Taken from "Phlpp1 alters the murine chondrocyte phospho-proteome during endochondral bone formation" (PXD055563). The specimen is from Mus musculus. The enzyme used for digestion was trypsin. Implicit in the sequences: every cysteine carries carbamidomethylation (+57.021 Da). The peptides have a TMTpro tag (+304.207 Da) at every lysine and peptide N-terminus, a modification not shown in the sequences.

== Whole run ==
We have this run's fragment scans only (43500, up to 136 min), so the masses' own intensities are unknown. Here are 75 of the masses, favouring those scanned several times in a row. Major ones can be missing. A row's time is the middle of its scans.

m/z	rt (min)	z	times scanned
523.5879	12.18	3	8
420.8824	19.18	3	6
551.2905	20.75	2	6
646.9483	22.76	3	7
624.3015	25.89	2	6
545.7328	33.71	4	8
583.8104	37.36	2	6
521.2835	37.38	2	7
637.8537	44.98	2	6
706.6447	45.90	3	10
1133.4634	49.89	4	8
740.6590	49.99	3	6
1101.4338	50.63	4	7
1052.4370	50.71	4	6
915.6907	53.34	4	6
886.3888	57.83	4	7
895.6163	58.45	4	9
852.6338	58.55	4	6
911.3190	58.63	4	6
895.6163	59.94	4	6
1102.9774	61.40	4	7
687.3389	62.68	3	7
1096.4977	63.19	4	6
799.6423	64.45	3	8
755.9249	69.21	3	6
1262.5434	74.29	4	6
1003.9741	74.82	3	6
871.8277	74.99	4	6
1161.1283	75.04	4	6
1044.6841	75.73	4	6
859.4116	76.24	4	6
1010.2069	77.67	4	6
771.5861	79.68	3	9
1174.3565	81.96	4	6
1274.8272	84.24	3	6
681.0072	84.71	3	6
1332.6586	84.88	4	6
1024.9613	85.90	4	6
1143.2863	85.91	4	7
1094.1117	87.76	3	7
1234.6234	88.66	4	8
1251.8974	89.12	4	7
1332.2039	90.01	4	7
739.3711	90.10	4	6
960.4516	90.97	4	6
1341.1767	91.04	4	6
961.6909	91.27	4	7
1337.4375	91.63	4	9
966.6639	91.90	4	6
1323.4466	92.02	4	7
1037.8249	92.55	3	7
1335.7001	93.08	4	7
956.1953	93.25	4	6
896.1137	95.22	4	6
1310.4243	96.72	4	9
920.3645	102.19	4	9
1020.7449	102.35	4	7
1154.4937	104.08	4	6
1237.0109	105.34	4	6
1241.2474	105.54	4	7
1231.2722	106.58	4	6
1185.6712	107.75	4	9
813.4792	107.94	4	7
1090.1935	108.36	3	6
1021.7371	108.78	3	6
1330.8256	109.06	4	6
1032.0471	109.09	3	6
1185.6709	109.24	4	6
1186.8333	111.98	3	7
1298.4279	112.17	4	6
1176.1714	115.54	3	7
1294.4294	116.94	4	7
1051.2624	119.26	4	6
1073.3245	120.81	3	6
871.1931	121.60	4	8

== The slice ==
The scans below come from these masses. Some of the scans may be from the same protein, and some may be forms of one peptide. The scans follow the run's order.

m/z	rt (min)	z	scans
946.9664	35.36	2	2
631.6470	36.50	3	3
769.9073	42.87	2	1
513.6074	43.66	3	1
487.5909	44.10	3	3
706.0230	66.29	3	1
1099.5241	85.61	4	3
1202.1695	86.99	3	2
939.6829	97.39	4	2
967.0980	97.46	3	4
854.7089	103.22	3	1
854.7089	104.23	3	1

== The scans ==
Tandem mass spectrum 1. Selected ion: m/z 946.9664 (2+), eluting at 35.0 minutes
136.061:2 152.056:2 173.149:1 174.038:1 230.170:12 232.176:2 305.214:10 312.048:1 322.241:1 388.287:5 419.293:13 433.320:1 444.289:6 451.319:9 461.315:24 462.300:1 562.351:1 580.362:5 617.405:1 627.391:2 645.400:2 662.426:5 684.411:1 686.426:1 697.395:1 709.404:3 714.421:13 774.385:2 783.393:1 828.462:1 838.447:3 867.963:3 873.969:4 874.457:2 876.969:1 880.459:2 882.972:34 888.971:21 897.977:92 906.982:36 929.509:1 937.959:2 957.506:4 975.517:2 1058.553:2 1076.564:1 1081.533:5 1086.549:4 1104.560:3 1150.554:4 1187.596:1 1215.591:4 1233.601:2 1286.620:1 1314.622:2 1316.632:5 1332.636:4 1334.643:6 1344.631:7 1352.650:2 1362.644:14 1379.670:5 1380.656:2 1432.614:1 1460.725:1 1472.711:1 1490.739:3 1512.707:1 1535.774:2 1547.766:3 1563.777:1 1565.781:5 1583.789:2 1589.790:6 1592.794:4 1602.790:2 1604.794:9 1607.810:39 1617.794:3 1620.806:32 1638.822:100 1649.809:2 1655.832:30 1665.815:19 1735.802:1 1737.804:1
Suggested sequence: RPSS(ph)GGEEEEK (98%)
Source protein: Cell cycle and apoptosis regulator protein 2 (Ccar2, Q8VDP4)
What each peak is: y1 at 451.32, y2 at 580.36, y3 at 709.40, y4 at 838.45, y7 at 1081.53, y10 at 1432.61, b1 at 461.32, b3 at 645.40, y2-H2O at 562.35, y8-H3PO4 at 1150.55, y10-H3PO4 at 1334.64, b3-H2O at 627.39, b4-H3PO4 at 714.42, b6-H3PO4 at 828.46, b7-H3PO4 at 957.51, b8-H3PO4 at 1086.55, b9-H3PO4 at 1215.59, b10-H3PO4 at 1344.63, a1 at 433.32, a3 at 617.41, prec-H3PO4++ at 897.98, prec-H2O++ at 937.96, tag ion at 305.21

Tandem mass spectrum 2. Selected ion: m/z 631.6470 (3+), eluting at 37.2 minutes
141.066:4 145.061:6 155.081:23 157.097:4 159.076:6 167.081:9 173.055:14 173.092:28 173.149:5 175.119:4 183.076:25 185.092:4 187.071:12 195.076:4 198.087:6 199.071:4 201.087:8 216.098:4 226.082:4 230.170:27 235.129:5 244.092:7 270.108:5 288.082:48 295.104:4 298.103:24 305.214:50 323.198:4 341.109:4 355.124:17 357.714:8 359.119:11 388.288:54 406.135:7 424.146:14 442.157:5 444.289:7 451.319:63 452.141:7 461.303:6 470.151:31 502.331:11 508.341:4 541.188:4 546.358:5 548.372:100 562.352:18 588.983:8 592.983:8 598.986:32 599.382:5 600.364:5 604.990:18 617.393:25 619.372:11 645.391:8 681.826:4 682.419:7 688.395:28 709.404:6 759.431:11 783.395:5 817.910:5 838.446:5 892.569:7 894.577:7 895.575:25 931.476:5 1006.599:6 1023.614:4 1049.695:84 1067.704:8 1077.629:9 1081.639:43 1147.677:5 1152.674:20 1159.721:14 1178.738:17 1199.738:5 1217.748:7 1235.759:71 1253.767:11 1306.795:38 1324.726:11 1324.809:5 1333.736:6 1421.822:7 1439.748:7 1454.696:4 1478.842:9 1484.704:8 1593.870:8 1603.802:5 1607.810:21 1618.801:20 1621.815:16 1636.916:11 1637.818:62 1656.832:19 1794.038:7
Same neutral mass as scan 1, in a different charge state, but 2 min later. The peaks in common include scan 1's y1, y3 and y4.
Suggested sequence: RPSS(ph)GGEEEEK (85%); alternatively RPS(ph)SGGEEEEK (5%)
Source protein: Cell cycle and apoptosis regulator protein 2 (Ccar2, Q8VDP4)
What each peak is (first sequence): y1 at 451.32, y3 at 709.40, y4 at 838.45, y2-H2O at 562.35, b4-H3PO4++ at 357.71, prec-H3PO4+++ at 598.99, tag ion at 305.21

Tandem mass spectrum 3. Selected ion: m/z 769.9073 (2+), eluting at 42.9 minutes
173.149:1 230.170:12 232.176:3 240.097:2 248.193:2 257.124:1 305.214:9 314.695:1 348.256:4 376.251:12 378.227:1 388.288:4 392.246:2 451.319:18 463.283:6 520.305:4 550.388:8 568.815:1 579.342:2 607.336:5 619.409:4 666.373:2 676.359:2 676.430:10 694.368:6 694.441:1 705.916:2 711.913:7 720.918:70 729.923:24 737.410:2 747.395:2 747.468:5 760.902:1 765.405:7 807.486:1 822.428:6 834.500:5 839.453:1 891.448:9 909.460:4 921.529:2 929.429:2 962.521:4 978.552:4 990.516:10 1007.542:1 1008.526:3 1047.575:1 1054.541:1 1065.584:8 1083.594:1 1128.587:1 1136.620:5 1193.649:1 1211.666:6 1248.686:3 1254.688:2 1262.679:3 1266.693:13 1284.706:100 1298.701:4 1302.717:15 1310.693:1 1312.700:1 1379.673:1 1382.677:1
Suggested sequence: ASGSSAGS(ph)VK (99%)
Source protein: FERM domain-containing protein 6 (Frmd6, Q8C0V9)
What each peak is: y1 at 451.32, y2 at 550.39, b1 at 376.25, b2 at 463.28, b3 at 520.31, b4 at 607.34, b5 at 694.37, b6 at 765.41, b7 at 822.43, y3-H3PO4 at 619.41, y4-H3PO4 at 676.43, y5-H3PO4 at 747.47, y6-H3PO4 at 834.50, y7-H3PO4 at 921.53, y8-H3PO4 at 978.55, y9-H3PO4 at 1065.58, b5-H2O at 676.36, b6-H2O at 747.40, b8-H3PO4 at 891.45, b9-H3PO4 at 990.52, a1 at 348.26, a4 at 579.34, a5 at 666.37, a6 at 737.41, prec-H3PO4++ at 720.92, prec-H2O++ at 760.90, tag ion at 305.21

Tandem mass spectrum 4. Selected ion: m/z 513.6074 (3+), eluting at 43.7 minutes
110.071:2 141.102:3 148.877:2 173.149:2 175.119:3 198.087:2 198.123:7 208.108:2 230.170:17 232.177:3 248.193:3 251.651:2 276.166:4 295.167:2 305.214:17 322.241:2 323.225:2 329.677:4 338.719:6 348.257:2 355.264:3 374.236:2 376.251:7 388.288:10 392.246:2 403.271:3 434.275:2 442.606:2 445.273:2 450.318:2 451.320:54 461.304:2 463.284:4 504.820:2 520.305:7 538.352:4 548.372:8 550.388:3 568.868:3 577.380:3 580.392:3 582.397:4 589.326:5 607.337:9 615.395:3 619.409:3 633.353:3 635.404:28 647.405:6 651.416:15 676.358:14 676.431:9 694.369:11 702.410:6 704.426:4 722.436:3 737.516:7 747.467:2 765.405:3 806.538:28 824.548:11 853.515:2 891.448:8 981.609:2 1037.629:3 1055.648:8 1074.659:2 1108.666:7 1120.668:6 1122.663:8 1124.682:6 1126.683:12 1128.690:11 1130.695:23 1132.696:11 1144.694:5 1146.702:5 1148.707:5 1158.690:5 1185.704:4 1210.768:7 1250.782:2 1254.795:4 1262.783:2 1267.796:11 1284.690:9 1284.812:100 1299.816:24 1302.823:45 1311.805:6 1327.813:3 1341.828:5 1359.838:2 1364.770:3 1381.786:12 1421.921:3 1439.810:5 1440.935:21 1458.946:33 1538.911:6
The same neutral mass as scan 3, at another charge. The peaks in common include that scan's b1, b2, b3, b4, b5, b6, y1 and y2.
Suggested sequence: ASGSSAGS(ph)VK (99%)
Source protein: FERM domain-containing protein 6 (Frmd6, Q8C0V9)
What each peak is: y1 at 451.32, y2 at 550.39, b1 at 376.25, b2 at 463.28, b3 at 520.31, b4 at 607.34, b5 at 694.37, b6 at 765.41, y3-H3PO4 at 619.41, y4-H3PO4 at 676.43, y4-H3PO4++ at 338.72, y5-H3PO4 at 747.47, y5-H3PO4++ at 374.24, b2-H2O at 445.27, b4-H2O at 589.33, b5-H2O at 676.36, b8-H3PO4 at 891.45, a1 at 348.26, tag ion at 305.21

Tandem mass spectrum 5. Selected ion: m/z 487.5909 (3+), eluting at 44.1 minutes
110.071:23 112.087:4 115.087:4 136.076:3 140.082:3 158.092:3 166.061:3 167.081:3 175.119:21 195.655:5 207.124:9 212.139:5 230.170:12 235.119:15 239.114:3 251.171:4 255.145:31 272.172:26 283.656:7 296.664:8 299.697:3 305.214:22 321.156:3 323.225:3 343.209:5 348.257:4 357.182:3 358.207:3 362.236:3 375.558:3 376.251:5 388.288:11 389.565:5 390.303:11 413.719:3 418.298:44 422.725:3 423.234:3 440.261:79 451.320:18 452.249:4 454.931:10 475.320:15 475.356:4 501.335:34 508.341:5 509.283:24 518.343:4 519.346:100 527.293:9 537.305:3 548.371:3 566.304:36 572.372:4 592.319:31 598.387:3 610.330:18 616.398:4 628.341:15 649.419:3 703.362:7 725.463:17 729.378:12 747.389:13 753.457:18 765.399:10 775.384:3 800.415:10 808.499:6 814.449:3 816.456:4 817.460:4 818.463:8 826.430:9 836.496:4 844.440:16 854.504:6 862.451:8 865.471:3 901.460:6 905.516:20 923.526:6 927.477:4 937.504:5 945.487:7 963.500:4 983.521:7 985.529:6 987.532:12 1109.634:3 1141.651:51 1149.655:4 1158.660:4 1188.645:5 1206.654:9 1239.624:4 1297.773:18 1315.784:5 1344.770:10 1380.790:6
Suggested sequence: ITPHTS(ph)PAPR (70%); alternatively ITPHT(ph)SPAPR (25%)
Source protein: PAN2-PAN3 deadenylation complex subunit Pan3 (Pan3, Q640Q5)
What each peak is (first sequence): y1 at 175.12, y2 at 272.17, y3 at 343.21, y4 at 440.26, b1 at 418.30, b2 at 519.35, b3 at 616.40, b4 at 753.46, b5 at 854.50, y1-NH3 at 158.09, y2-NH3 at 255.15, y4-NH3 at 423.23, y5-H3PO4 at 509.28, y6-H3PO4 at 610.33, y7-H3PO4 at 747.39, y8-H3PO4 at 844.44, y8-H3PO4++ at 422.73, y9-H3PO4 at 945.49, b2-H2O at 501.34, b3-H2O at 598.39, b5-H2O at 836.50, b6-H3PO4 at 923.53, a1 at 390.30, a4 at 725.46, prec-H3PO4+++ at 454.93, int(PH-CO) at 207.12, int(PH) at 235.12, int(HT) at 239.11, Imm-H at 110.07, Imm-R-NH3 at 112.09, tag ion at 305.21

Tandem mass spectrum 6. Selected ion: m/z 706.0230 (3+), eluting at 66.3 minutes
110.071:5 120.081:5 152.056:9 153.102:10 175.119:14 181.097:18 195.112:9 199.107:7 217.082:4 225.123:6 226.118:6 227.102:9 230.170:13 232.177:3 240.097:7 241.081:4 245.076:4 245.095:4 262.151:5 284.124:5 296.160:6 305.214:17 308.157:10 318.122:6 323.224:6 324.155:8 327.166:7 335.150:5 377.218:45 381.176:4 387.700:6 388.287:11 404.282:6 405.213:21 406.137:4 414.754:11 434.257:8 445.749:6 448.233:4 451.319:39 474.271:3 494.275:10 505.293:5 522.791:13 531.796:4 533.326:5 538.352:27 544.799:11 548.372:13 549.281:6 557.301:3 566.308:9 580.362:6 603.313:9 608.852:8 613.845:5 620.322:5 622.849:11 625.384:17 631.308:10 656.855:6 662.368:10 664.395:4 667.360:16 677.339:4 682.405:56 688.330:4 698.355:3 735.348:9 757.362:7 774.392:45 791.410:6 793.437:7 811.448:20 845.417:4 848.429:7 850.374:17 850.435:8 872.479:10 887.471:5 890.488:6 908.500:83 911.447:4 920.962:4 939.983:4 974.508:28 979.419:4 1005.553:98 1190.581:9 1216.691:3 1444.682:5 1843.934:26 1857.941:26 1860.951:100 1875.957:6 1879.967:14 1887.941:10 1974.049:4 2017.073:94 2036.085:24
Suggested sequence: LRGQS(ph)TDSLPQTICR (99%)
Source protein: FERM domain-containing protein 6 (Frmd6, Q8C0V9)
What each peak is: y1 at 175.12, y2 at 335.15, y3 at 448.23, y4 at 549.28, y5 at 677.34, y6 at 774.39, y6++ at 387.70, y7 at 887.47, y8 at 974.51, y10 at 1190.58, y2-NH3 at 318.12, y6-NH3 at 757.36, y13-H3PO4 at 1444.68, b5-H3PO4++ at 414.75, b7-H3PO4++ at 522.79, b8-H3PO4++ at 566.31, b9-H3PO4++ at 622.85, tag ion at 305.21

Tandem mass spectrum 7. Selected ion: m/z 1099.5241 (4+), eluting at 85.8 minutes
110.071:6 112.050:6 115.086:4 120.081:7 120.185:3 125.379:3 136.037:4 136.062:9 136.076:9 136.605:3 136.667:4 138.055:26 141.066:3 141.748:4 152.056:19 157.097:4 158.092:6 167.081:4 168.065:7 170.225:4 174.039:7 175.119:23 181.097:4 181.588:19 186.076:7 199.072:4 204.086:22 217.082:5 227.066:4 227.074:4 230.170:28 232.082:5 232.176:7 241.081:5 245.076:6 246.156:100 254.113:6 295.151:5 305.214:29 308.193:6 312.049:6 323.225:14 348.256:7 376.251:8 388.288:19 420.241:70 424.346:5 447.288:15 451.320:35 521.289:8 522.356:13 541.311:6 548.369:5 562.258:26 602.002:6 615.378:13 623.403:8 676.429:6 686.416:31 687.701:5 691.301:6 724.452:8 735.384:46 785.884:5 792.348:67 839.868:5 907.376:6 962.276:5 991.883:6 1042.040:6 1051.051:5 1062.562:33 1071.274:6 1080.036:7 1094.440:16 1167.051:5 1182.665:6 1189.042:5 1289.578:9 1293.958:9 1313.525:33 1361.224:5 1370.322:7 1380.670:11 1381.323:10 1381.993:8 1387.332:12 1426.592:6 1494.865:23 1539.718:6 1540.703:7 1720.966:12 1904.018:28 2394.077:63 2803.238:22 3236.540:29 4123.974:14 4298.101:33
Suggested sequence: N(deam)T(ph)VDIVDKPENSPQRNELETLGYGEDTESNDAR (90%)
Source protein: PHD finger protein 3 (Phf3, B2RQG2)
What each peak is: y1 at 175.12, y2 at 246.16, y3++ at 181.10, y5 at 562.26, y6 at 691.30, y7 at 792.35, y8 at 907.38, y12 at 1313.53, y21 at 2394.08, b1 at 420.24, y1-NH3 at 158.09, y23-NH3++ at 1289.58, y25-H2O at 2803.24, y26-NH3 at 3236.54, b12-H3PO4 at 1904.02, Imm-Y at 136.08, tag ion at 305.21

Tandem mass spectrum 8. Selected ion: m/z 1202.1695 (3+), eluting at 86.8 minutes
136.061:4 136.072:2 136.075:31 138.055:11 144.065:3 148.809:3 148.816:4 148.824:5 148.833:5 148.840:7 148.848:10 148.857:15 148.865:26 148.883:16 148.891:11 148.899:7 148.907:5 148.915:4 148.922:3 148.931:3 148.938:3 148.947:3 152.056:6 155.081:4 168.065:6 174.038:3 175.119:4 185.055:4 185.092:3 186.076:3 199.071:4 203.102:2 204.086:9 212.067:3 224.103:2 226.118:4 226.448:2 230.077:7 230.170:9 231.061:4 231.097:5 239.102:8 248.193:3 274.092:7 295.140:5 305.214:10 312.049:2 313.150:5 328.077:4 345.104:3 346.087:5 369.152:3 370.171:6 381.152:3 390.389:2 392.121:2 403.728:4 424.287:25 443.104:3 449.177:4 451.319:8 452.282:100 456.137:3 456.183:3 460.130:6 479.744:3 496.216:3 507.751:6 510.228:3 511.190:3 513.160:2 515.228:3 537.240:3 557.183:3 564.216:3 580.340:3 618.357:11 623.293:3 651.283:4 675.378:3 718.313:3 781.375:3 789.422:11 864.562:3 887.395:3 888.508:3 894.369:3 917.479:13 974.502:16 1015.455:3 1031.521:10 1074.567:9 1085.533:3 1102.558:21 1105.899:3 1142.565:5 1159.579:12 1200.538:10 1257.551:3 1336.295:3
Suggested sequence: FPS(ph)GNQGGAGPSQGSGGGTGGSVYTEDNDDDLYG (90%)
Source protein: Transitional endoplasmic reticulum ATPase (Vcp, Q01853)
What each peak is: y2 at 239.10, b1 at 452.28, b5 at 887.40, b6 at 1015.46, b9 at 1200.54, b10 at 1257.55, b3-H3PO4 at 618.36, b4-H3PO4 at 675.38, b5-H3PO4 at 789.42, b6-H3PO4 at 917.48, b7-H3PO4 at 974.50, b8-H3PO4 at 1031.52, b9-H3PO4 at 1102.56, b10-H3PO4 at 1159.58, a1 at 424.29, int(GP) at 155.08, int(PS) at 185.09, int(TE-CO) at 203.10, int(AGP) at 226.12, int(DN) at 230.08, int(DD) at 231.06, int(TE) at 231.10, int(PSQ-H2O) at 295.14, int(PSQ) at 313.15, int(DND) at 345.10, int(DDD) at 346.09, int(GPSQ) at 370.17, int(DNDD) at 460.13, Imm-Y at 136.08, tag ion at 305.21

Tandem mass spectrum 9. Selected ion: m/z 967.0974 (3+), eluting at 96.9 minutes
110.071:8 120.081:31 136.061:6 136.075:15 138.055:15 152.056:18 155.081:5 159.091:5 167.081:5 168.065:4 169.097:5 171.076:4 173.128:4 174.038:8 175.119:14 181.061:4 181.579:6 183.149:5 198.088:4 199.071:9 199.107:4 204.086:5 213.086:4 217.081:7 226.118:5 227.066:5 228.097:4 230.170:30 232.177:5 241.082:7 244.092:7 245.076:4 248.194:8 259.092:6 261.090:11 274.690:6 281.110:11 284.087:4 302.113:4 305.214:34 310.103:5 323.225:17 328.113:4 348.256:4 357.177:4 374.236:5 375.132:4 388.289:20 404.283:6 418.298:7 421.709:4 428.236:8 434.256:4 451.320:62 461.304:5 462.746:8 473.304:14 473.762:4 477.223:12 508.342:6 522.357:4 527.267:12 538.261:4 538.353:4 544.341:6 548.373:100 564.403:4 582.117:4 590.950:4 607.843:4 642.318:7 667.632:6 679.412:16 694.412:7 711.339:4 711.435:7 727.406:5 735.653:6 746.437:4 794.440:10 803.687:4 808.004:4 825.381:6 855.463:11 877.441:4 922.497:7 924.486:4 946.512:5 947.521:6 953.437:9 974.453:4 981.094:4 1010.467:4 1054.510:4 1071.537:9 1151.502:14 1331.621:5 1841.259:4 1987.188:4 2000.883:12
Suggested sequence: S(ph)VAS(ph)NQSEMEYSSLQDMPK (98%)
Source protein: Cell cycle and apoptosis regulator protein 2 (Ccar2, Q8VDP4)
What each peak is: y1 at 451.32, y2 at 548.37, y2++ at 274.69, y3 at 679.41, y4 at 794.44, y5 at 922.50, b3 at 642.32, b2-H3PO4 at 473.30, b3-H3PO4 at 544.34, b4-H3PO4 at 711.34, b5-H3PO4 at 825.38, b6-H3PO4 at 953.44, int(LQD) at 357.18, int(QDM) at 375.13, Imm-Y at 136.08, tag ion at 305.21

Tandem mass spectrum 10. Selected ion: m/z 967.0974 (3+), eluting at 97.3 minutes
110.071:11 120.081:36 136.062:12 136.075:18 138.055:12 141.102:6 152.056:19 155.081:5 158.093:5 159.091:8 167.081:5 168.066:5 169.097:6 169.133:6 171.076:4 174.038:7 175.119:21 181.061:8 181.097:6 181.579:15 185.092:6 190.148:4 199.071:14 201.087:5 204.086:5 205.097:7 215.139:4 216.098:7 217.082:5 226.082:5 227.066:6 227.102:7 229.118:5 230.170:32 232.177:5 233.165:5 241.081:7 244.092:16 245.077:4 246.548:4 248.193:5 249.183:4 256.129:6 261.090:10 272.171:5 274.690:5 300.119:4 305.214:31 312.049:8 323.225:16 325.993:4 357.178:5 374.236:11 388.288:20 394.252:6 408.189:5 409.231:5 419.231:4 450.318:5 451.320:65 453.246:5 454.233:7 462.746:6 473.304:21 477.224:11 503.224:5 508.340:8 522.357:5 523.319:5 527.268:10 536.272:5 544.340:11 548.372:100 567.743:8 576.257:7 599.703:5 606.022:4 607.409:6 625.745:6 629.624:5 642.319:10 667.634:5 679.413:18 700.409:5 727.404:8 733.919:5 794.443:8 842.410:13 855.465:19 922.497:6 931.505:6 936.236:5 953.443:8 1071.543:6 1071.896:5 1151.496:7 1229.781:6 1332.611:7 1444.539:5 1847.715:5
Same precursor as scan 9 and at about the same time. Shared peaks include that scan's b3, y1, y2, y2++, y3, y4 and y5.
Suggested sequence: S(ph)VAS(ph)NQSEMEYSSLQDMPK (90%)
Source protein: Cell cycle and apoptosis regulator protein 2 (Ccar2, Q8VDP4)
What each peak is: y1 at 451.32, y2 at 548.37, y2++ at 274.69, y3 at 679.41, y4 at 794.44, y5 at 922.50, b3 at 642.32, b2-H3PO4 at 473.30, b3-H3PO4 at 544.34, b6-H3PO4 at 953.44, int(LQD) at 357.18, Imm-Y at 136.08, tag ion at 305.21

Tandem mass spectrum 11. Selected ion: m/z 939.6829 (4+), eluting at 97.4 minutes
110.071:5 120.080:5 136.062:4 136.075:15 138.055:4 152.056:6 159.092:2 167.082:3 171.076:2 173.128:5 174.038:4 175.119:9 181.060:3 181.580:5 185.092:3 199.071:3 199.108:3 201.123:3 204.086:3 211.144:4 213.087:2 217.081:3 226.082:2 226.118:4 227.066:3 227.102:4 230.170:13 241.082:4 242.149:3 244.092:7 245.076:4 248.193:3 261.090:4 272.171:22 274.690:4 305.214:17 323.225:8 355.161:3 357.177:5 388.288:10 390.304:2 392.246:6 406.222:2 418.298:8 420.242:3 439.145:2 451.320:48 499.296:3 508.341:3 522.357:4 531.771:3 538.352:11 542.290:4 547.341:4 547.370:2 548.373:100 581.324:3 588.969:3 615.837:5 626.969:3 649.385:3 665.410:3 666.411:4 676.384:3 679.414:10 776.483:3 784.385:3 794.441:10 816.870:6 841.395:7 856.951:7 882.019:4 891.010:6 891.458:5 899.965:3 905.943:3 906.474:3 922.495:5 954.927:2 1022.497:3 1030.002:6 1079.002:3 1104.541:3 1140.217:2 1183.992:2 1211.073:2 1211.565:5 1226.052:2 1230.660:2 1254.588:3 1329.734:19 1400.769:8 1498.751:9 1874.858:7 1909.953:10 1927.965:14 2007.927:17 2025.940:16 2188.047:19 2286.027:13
Against scan 9, the neutral mass is about 856.43 Da heavier. Recurring here: that scan's y1, y2, y2++, y3, y4 and y5. Moved by the same mass: that scan's b3 to 1498.75 (b10 here).
Suggested sequence: LEETEVRS(ph)VAS(ph)NQSEMEYSSLQDMPK (95%)
Source protein: Cell cycle and apoptosis regulator protein 2 (Ccar2, Q8VDP4)
What each peak is: y1 at 451.32, y2 at 548.37, y2++ at 274.69, y3 at 679.41, y4 at 794.44, y5 at 922.50, b1 at 418.30, b2 at 547.34, b3 at 676.38, b5 at 906.47, b7++ at 581.32, b10 at 1498.75, b8-H3PO4 at 1230.66, b8-H3PO4++ at 615.84, b9-H3PO4 at 1329.73, b10-H3PO4 at 1400.77, b11-H3PO4++ at 784.39, b15-H3PO4 at 2025.94, b16-H3PO4++ at 1079.00, b17-H3PO4 at 2286.03, b17-NH3++ at 1183.99, a1 at 390.30, int(SL-CO) at 173.13, int(SE-H2O) at 199.07, int(SL) at 201.12, int(SE) at 217.08, int(LQ) at 242.15, int(QD) at 244.09, int(EM) at 261.09, int(LQD) at 357.18, Imm-Y at 136.08, tag ion at 305.21

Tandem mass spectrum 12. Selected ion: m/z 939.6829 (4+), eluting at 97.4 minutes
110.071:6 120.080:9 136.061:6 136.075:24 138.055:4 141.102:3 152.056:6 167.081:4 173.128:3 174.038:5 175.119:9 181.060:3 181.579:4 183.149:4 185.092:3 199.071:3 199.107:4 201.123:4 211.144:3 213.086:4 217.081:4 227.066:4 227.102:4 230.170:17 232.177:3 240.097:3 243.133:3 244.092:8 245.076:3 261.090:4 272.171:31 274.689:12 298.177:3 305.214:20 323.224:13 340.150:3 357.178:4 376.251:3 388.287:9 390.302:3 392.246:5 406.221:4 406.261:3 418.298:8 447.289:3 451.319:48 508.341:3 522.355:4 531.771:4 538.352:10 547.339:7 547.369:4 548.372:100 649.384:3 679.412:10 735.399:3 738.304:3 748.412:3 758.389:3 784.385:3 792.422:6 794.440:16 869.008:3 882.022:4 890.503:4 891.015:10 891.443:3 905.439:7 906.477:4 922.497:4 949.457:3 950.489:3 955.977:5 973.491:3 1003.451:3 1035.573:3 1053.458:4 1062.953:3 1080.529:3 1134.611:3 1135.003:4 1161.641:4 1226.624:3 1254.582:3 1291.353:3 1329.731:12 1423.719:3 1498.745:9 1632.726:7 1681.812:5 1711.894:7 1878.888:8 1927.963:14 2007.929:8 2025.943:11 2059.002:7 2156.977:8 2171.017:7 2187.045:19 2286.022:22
The same precursor as scan 11 and at about the same time. Recurring here: that scan's b5, b10, y1, y2, y2++, y3, y4 and y5.
Suggested sequence: LEETEVRS(ph)VAS(ph)NQSEMEYSSLQDMPK (98%)
Source protein: Cell cycle and apoptosis regulator protein 2 (Ccar2, Q8VDP4)
What each peak is: y1 at 451.32, y2 at 548.37, y2++ at 274.69, y3 at 679.41, y4 at 794.44, y5 at 922.50, y6 at 1035.57, b1 at 418.30, b2 at 547.34, b5 at 906.48, b7 at 1161.64, b10 at 1498.75, b9-H3PO4 at 1329.73, b11-H3PO4++ at 784.39, b12-H3PO4 at 1681.81, b13-H3PO4++ at 905.44, b15-H3PO4 at 2025.94, b15-H2O++ at 1053.46, b16-H3PO4 at 2156.98, b17-H3PO4 at 2286.02, a1 at 390.30, int(SL-CO) at 173.13, int(SE-H2O) at 199.07, int(SL) at 201.12, int(SE) at 217.08, int(QD) at 244.09, int(EM) at 261.09, int(LQD) at 357.18, Imm-Y at 136.08, tag ion at 305.21

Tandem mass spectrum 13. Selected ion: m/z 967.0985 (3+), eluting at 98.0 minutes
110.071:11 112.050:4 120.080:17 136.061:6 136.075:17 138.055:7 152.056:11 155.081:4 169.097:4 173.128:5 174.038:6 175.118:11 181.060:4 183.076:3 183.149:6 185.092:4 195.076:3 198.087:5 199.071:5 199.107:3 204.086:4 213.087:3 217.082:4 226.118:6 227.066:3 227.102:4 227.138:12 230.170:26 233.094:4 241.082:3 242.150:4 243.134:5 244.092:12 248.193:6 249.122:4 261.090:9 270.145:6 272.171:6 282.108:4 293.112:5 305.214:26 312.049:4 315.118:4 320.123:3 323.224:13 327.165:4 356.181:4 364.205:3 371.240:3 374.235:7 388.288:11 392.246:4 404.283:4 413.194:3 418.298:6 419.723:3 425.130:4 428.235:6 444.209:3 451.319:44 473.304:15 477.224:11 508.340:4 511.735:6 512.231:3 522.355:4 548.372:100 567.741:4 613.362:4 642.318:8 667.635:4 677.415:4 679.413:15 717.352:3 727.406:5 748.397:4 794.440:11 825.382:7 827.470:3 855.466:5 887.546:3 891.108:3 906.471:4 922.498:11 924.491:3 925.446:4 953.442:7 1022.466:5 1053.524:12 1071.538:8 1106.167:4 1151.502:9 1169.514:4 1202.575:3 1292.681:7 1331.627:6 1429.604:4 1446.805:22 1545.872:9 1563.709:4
The same precursor as scan 9. Recurring here: scan 9's b3, y1, y2, y3, y4 and y5.
Suggested sequence: S(ph)VAS(ph)NQSEMEYSSLQDMPK (99%)
Source protein: Cell cycle and apoptosis regulator protein 2 (Ccar2, Q8VDP4)
What each peak is: y1 at 451.32, y2 at 548.37, y3 at 679.41, y4 at 794.44, y5 at 922.50, b3 at 642.32, b2-H3PO4 at 473.30, b5-H3PO4 at 825.38, b6-H3PO4 at 953.44, b8-H3PO4 at 1169.51, b10-H3PO4 at 1429.60, int(SLQD) at 444.21, Imm-Y at 136.08, tag ion at 305.21

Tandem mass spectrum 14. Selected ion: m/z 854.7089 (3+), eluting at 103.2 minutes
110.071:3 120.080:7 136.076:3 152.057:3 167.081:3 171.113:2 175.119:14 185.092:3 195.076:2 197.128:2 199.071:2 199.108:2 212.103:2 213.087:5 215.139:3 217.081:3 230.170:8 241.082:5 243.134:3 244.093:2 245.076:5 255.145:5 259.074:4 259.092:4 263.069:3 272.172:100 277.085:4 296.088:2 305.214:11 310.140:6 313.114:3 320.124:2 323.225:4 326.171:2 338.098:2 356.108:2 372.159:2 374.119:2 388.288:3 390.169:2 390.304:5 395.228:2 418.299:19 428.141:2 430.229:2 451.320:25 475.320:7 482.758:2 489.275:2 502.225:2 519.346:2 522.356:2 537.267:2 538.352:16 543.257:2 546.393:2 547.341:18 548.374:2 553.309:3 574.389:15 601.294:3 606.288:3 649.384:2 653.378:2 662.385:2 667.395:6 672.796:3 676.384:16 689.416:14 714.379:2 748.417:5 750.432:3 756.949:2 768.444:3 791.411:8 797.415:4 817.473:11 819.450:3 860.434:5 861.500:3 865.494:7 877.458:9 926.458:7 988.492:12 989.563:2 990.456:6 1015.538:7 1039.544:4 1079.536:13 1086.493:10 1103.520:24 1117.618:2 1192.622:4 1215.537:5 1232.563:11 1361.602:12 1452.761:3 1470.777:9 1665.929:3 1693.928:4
Suggested sequence: LEEDS(ph)QDEEIEM(ox)LVDDPR (99%)
Source protein: FERM domain-containing protein 6 (Frmd6, Q8C0V9)
What each peak is: y1 at 175.12, y2 at 272.17, y4 at 502.23, y5 at 601.29, y6 at 714.38, y8 at 990.46, b1 at 418.30, b2 at 547.34, b3 at 676.38, b4 at 791.41, y2-NH3 at 255.15, y7-CH4SO at 797.42, y8-CH4SO at 926.46, y9-CH4SO at 1039.54, y11-NH3++ at 672.80, b5-H3PO4 at 860.43, b6-H3PO4 at 988.49, a1 at 390.30, a2 at 519.35, int(DP-CO) at 185.09, int(DP) at 213.09, int(EI-CO) at 215.14, int(ED-CO) at 217.08, int(EE-H2O) at 241.08, int(EI) at 243.13, int(QD) at 244.09, int(ED) at 245.08, int(EM(ox)-H2O) at 259.07, int(EE) at 259.09, int(EM(ox)) at 277.09, int(EED-H2O) at 356.11, int(IEM(ox)-H2O) at 372.16, int(EED) at 374.12, int(IEM(ox)) at 390.17, tag ion at 305.21

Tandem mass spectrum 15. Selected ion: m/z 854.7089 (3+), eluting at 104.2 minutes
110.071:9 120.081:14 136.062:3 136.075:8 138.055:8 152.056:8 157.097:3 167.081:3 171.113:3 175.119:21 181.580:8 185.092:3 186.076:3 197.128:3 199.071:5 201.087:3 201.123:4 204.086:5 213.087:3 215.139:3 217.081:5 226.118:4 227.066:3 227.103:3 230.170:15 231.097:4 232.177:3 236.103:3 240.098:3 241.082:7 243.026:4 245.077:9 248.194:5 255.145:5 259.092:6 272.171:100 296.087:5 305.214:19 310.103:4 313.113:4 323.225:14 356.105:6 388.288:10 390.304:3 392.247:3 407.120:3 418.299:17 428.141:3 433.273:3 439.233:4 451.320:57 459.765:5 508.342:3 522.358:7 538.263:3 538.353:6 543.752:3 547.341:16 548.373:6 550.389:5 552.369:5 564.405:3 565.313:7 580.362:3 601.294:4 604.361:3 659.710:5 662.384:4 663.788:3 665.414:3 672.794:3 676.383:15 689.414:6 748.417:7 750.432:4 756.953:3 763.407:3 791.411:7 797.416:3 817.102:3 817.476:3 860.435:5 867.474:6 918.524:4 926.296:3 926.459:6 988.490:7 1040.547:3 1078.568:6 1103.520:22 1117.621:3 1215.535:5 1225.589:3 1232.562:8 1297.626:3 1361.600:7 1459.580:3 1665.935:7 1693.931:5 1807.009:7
Same precursor as scan 14. Recurring here: scan 14's b1, b2, b3, b4, y1, y2 and y5.
Suggested sequence: LEEDS(ph)QDEEIEM(ox)LVDDPR (99%)
Source protein: FERM domain-containing protein 6 (Frmd6, Q8C0V9)
What each peak is: y1 at 175.12, y2 at 272.17, y5 at 601.29, b1 at 418.30, b2 at 547.34, b3 at 676.38, b4 at 791.41, b9 at 1459.58, y2-NH3 at 255.15, y7-CH4SO at 797.42, y8-CH4SO at 926.46, y11-CH4SO at 1297.63, b5-H3PO4 at 860.44, b6-H3PO4 at 988.49, a1 at 390.30, tag ion at 305.21

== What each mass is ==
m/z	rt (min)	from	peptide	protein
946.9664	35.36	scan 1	RPSS(ph)GGEEEEK	Ccar2
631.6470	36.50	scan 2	RPSS(ph)GGEEEEK (site uncertain)	Ccar2
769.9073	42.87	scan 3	ASGSSAGS(ph)VK	Frmd6
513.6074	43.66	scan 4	ASGSSAGS(ph)VK	Frmd6
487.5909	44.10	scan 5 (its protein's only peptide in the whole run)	ITPHTS(ph)PAPR (site uncertain)	Pan3 (rests on one peptide)
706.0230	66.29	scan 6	LRGQS(ph)TDSLPQTICR	Frmd6
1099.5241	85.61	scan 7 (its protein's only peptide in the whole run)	N(deam)T(ph)VDIVDKPENSPQRNELETLGYGEDTESNDAR	Phf3 (rests on one peptide)
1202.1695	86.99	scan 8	FPS(ph)GNQGGAGPSQGSGGGTGGSVYTEDNDDDLYG	Vcp
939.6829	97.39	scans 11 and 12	LEETEVRS(ph)VAS(ph)NQSEMEYSSLQDMPK	Ccar2
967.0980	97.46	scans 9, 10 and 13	S(ph)VAS(ph)NQSEMEYSSLQDMPK	Ccar2
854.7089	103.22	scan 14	LEEDS(ph)QDEEIEM(ox)LVDDPR	Frmd6
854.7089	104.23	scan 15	LEEDS(ph)QDEEIEM(ox)LVDDPR	Frmd6

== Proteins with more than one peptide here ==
- Scans 1, 2, 9, 10, 11, 12 and 13: 3 peptides of Cell cycle and apoptosis regulator protein 2 (Ccar2, Q8VDP4). These scans cover residues 623-633 and 667-692 of its 922 residues.
- Scans 3, 4, 6, 14 and 15: 3 peptides of FERM domain-containing protein 6 (Frmd6, Q8C0V9). These scans cover residues 368-377, 446-463 and 518-532 of its 622 residues.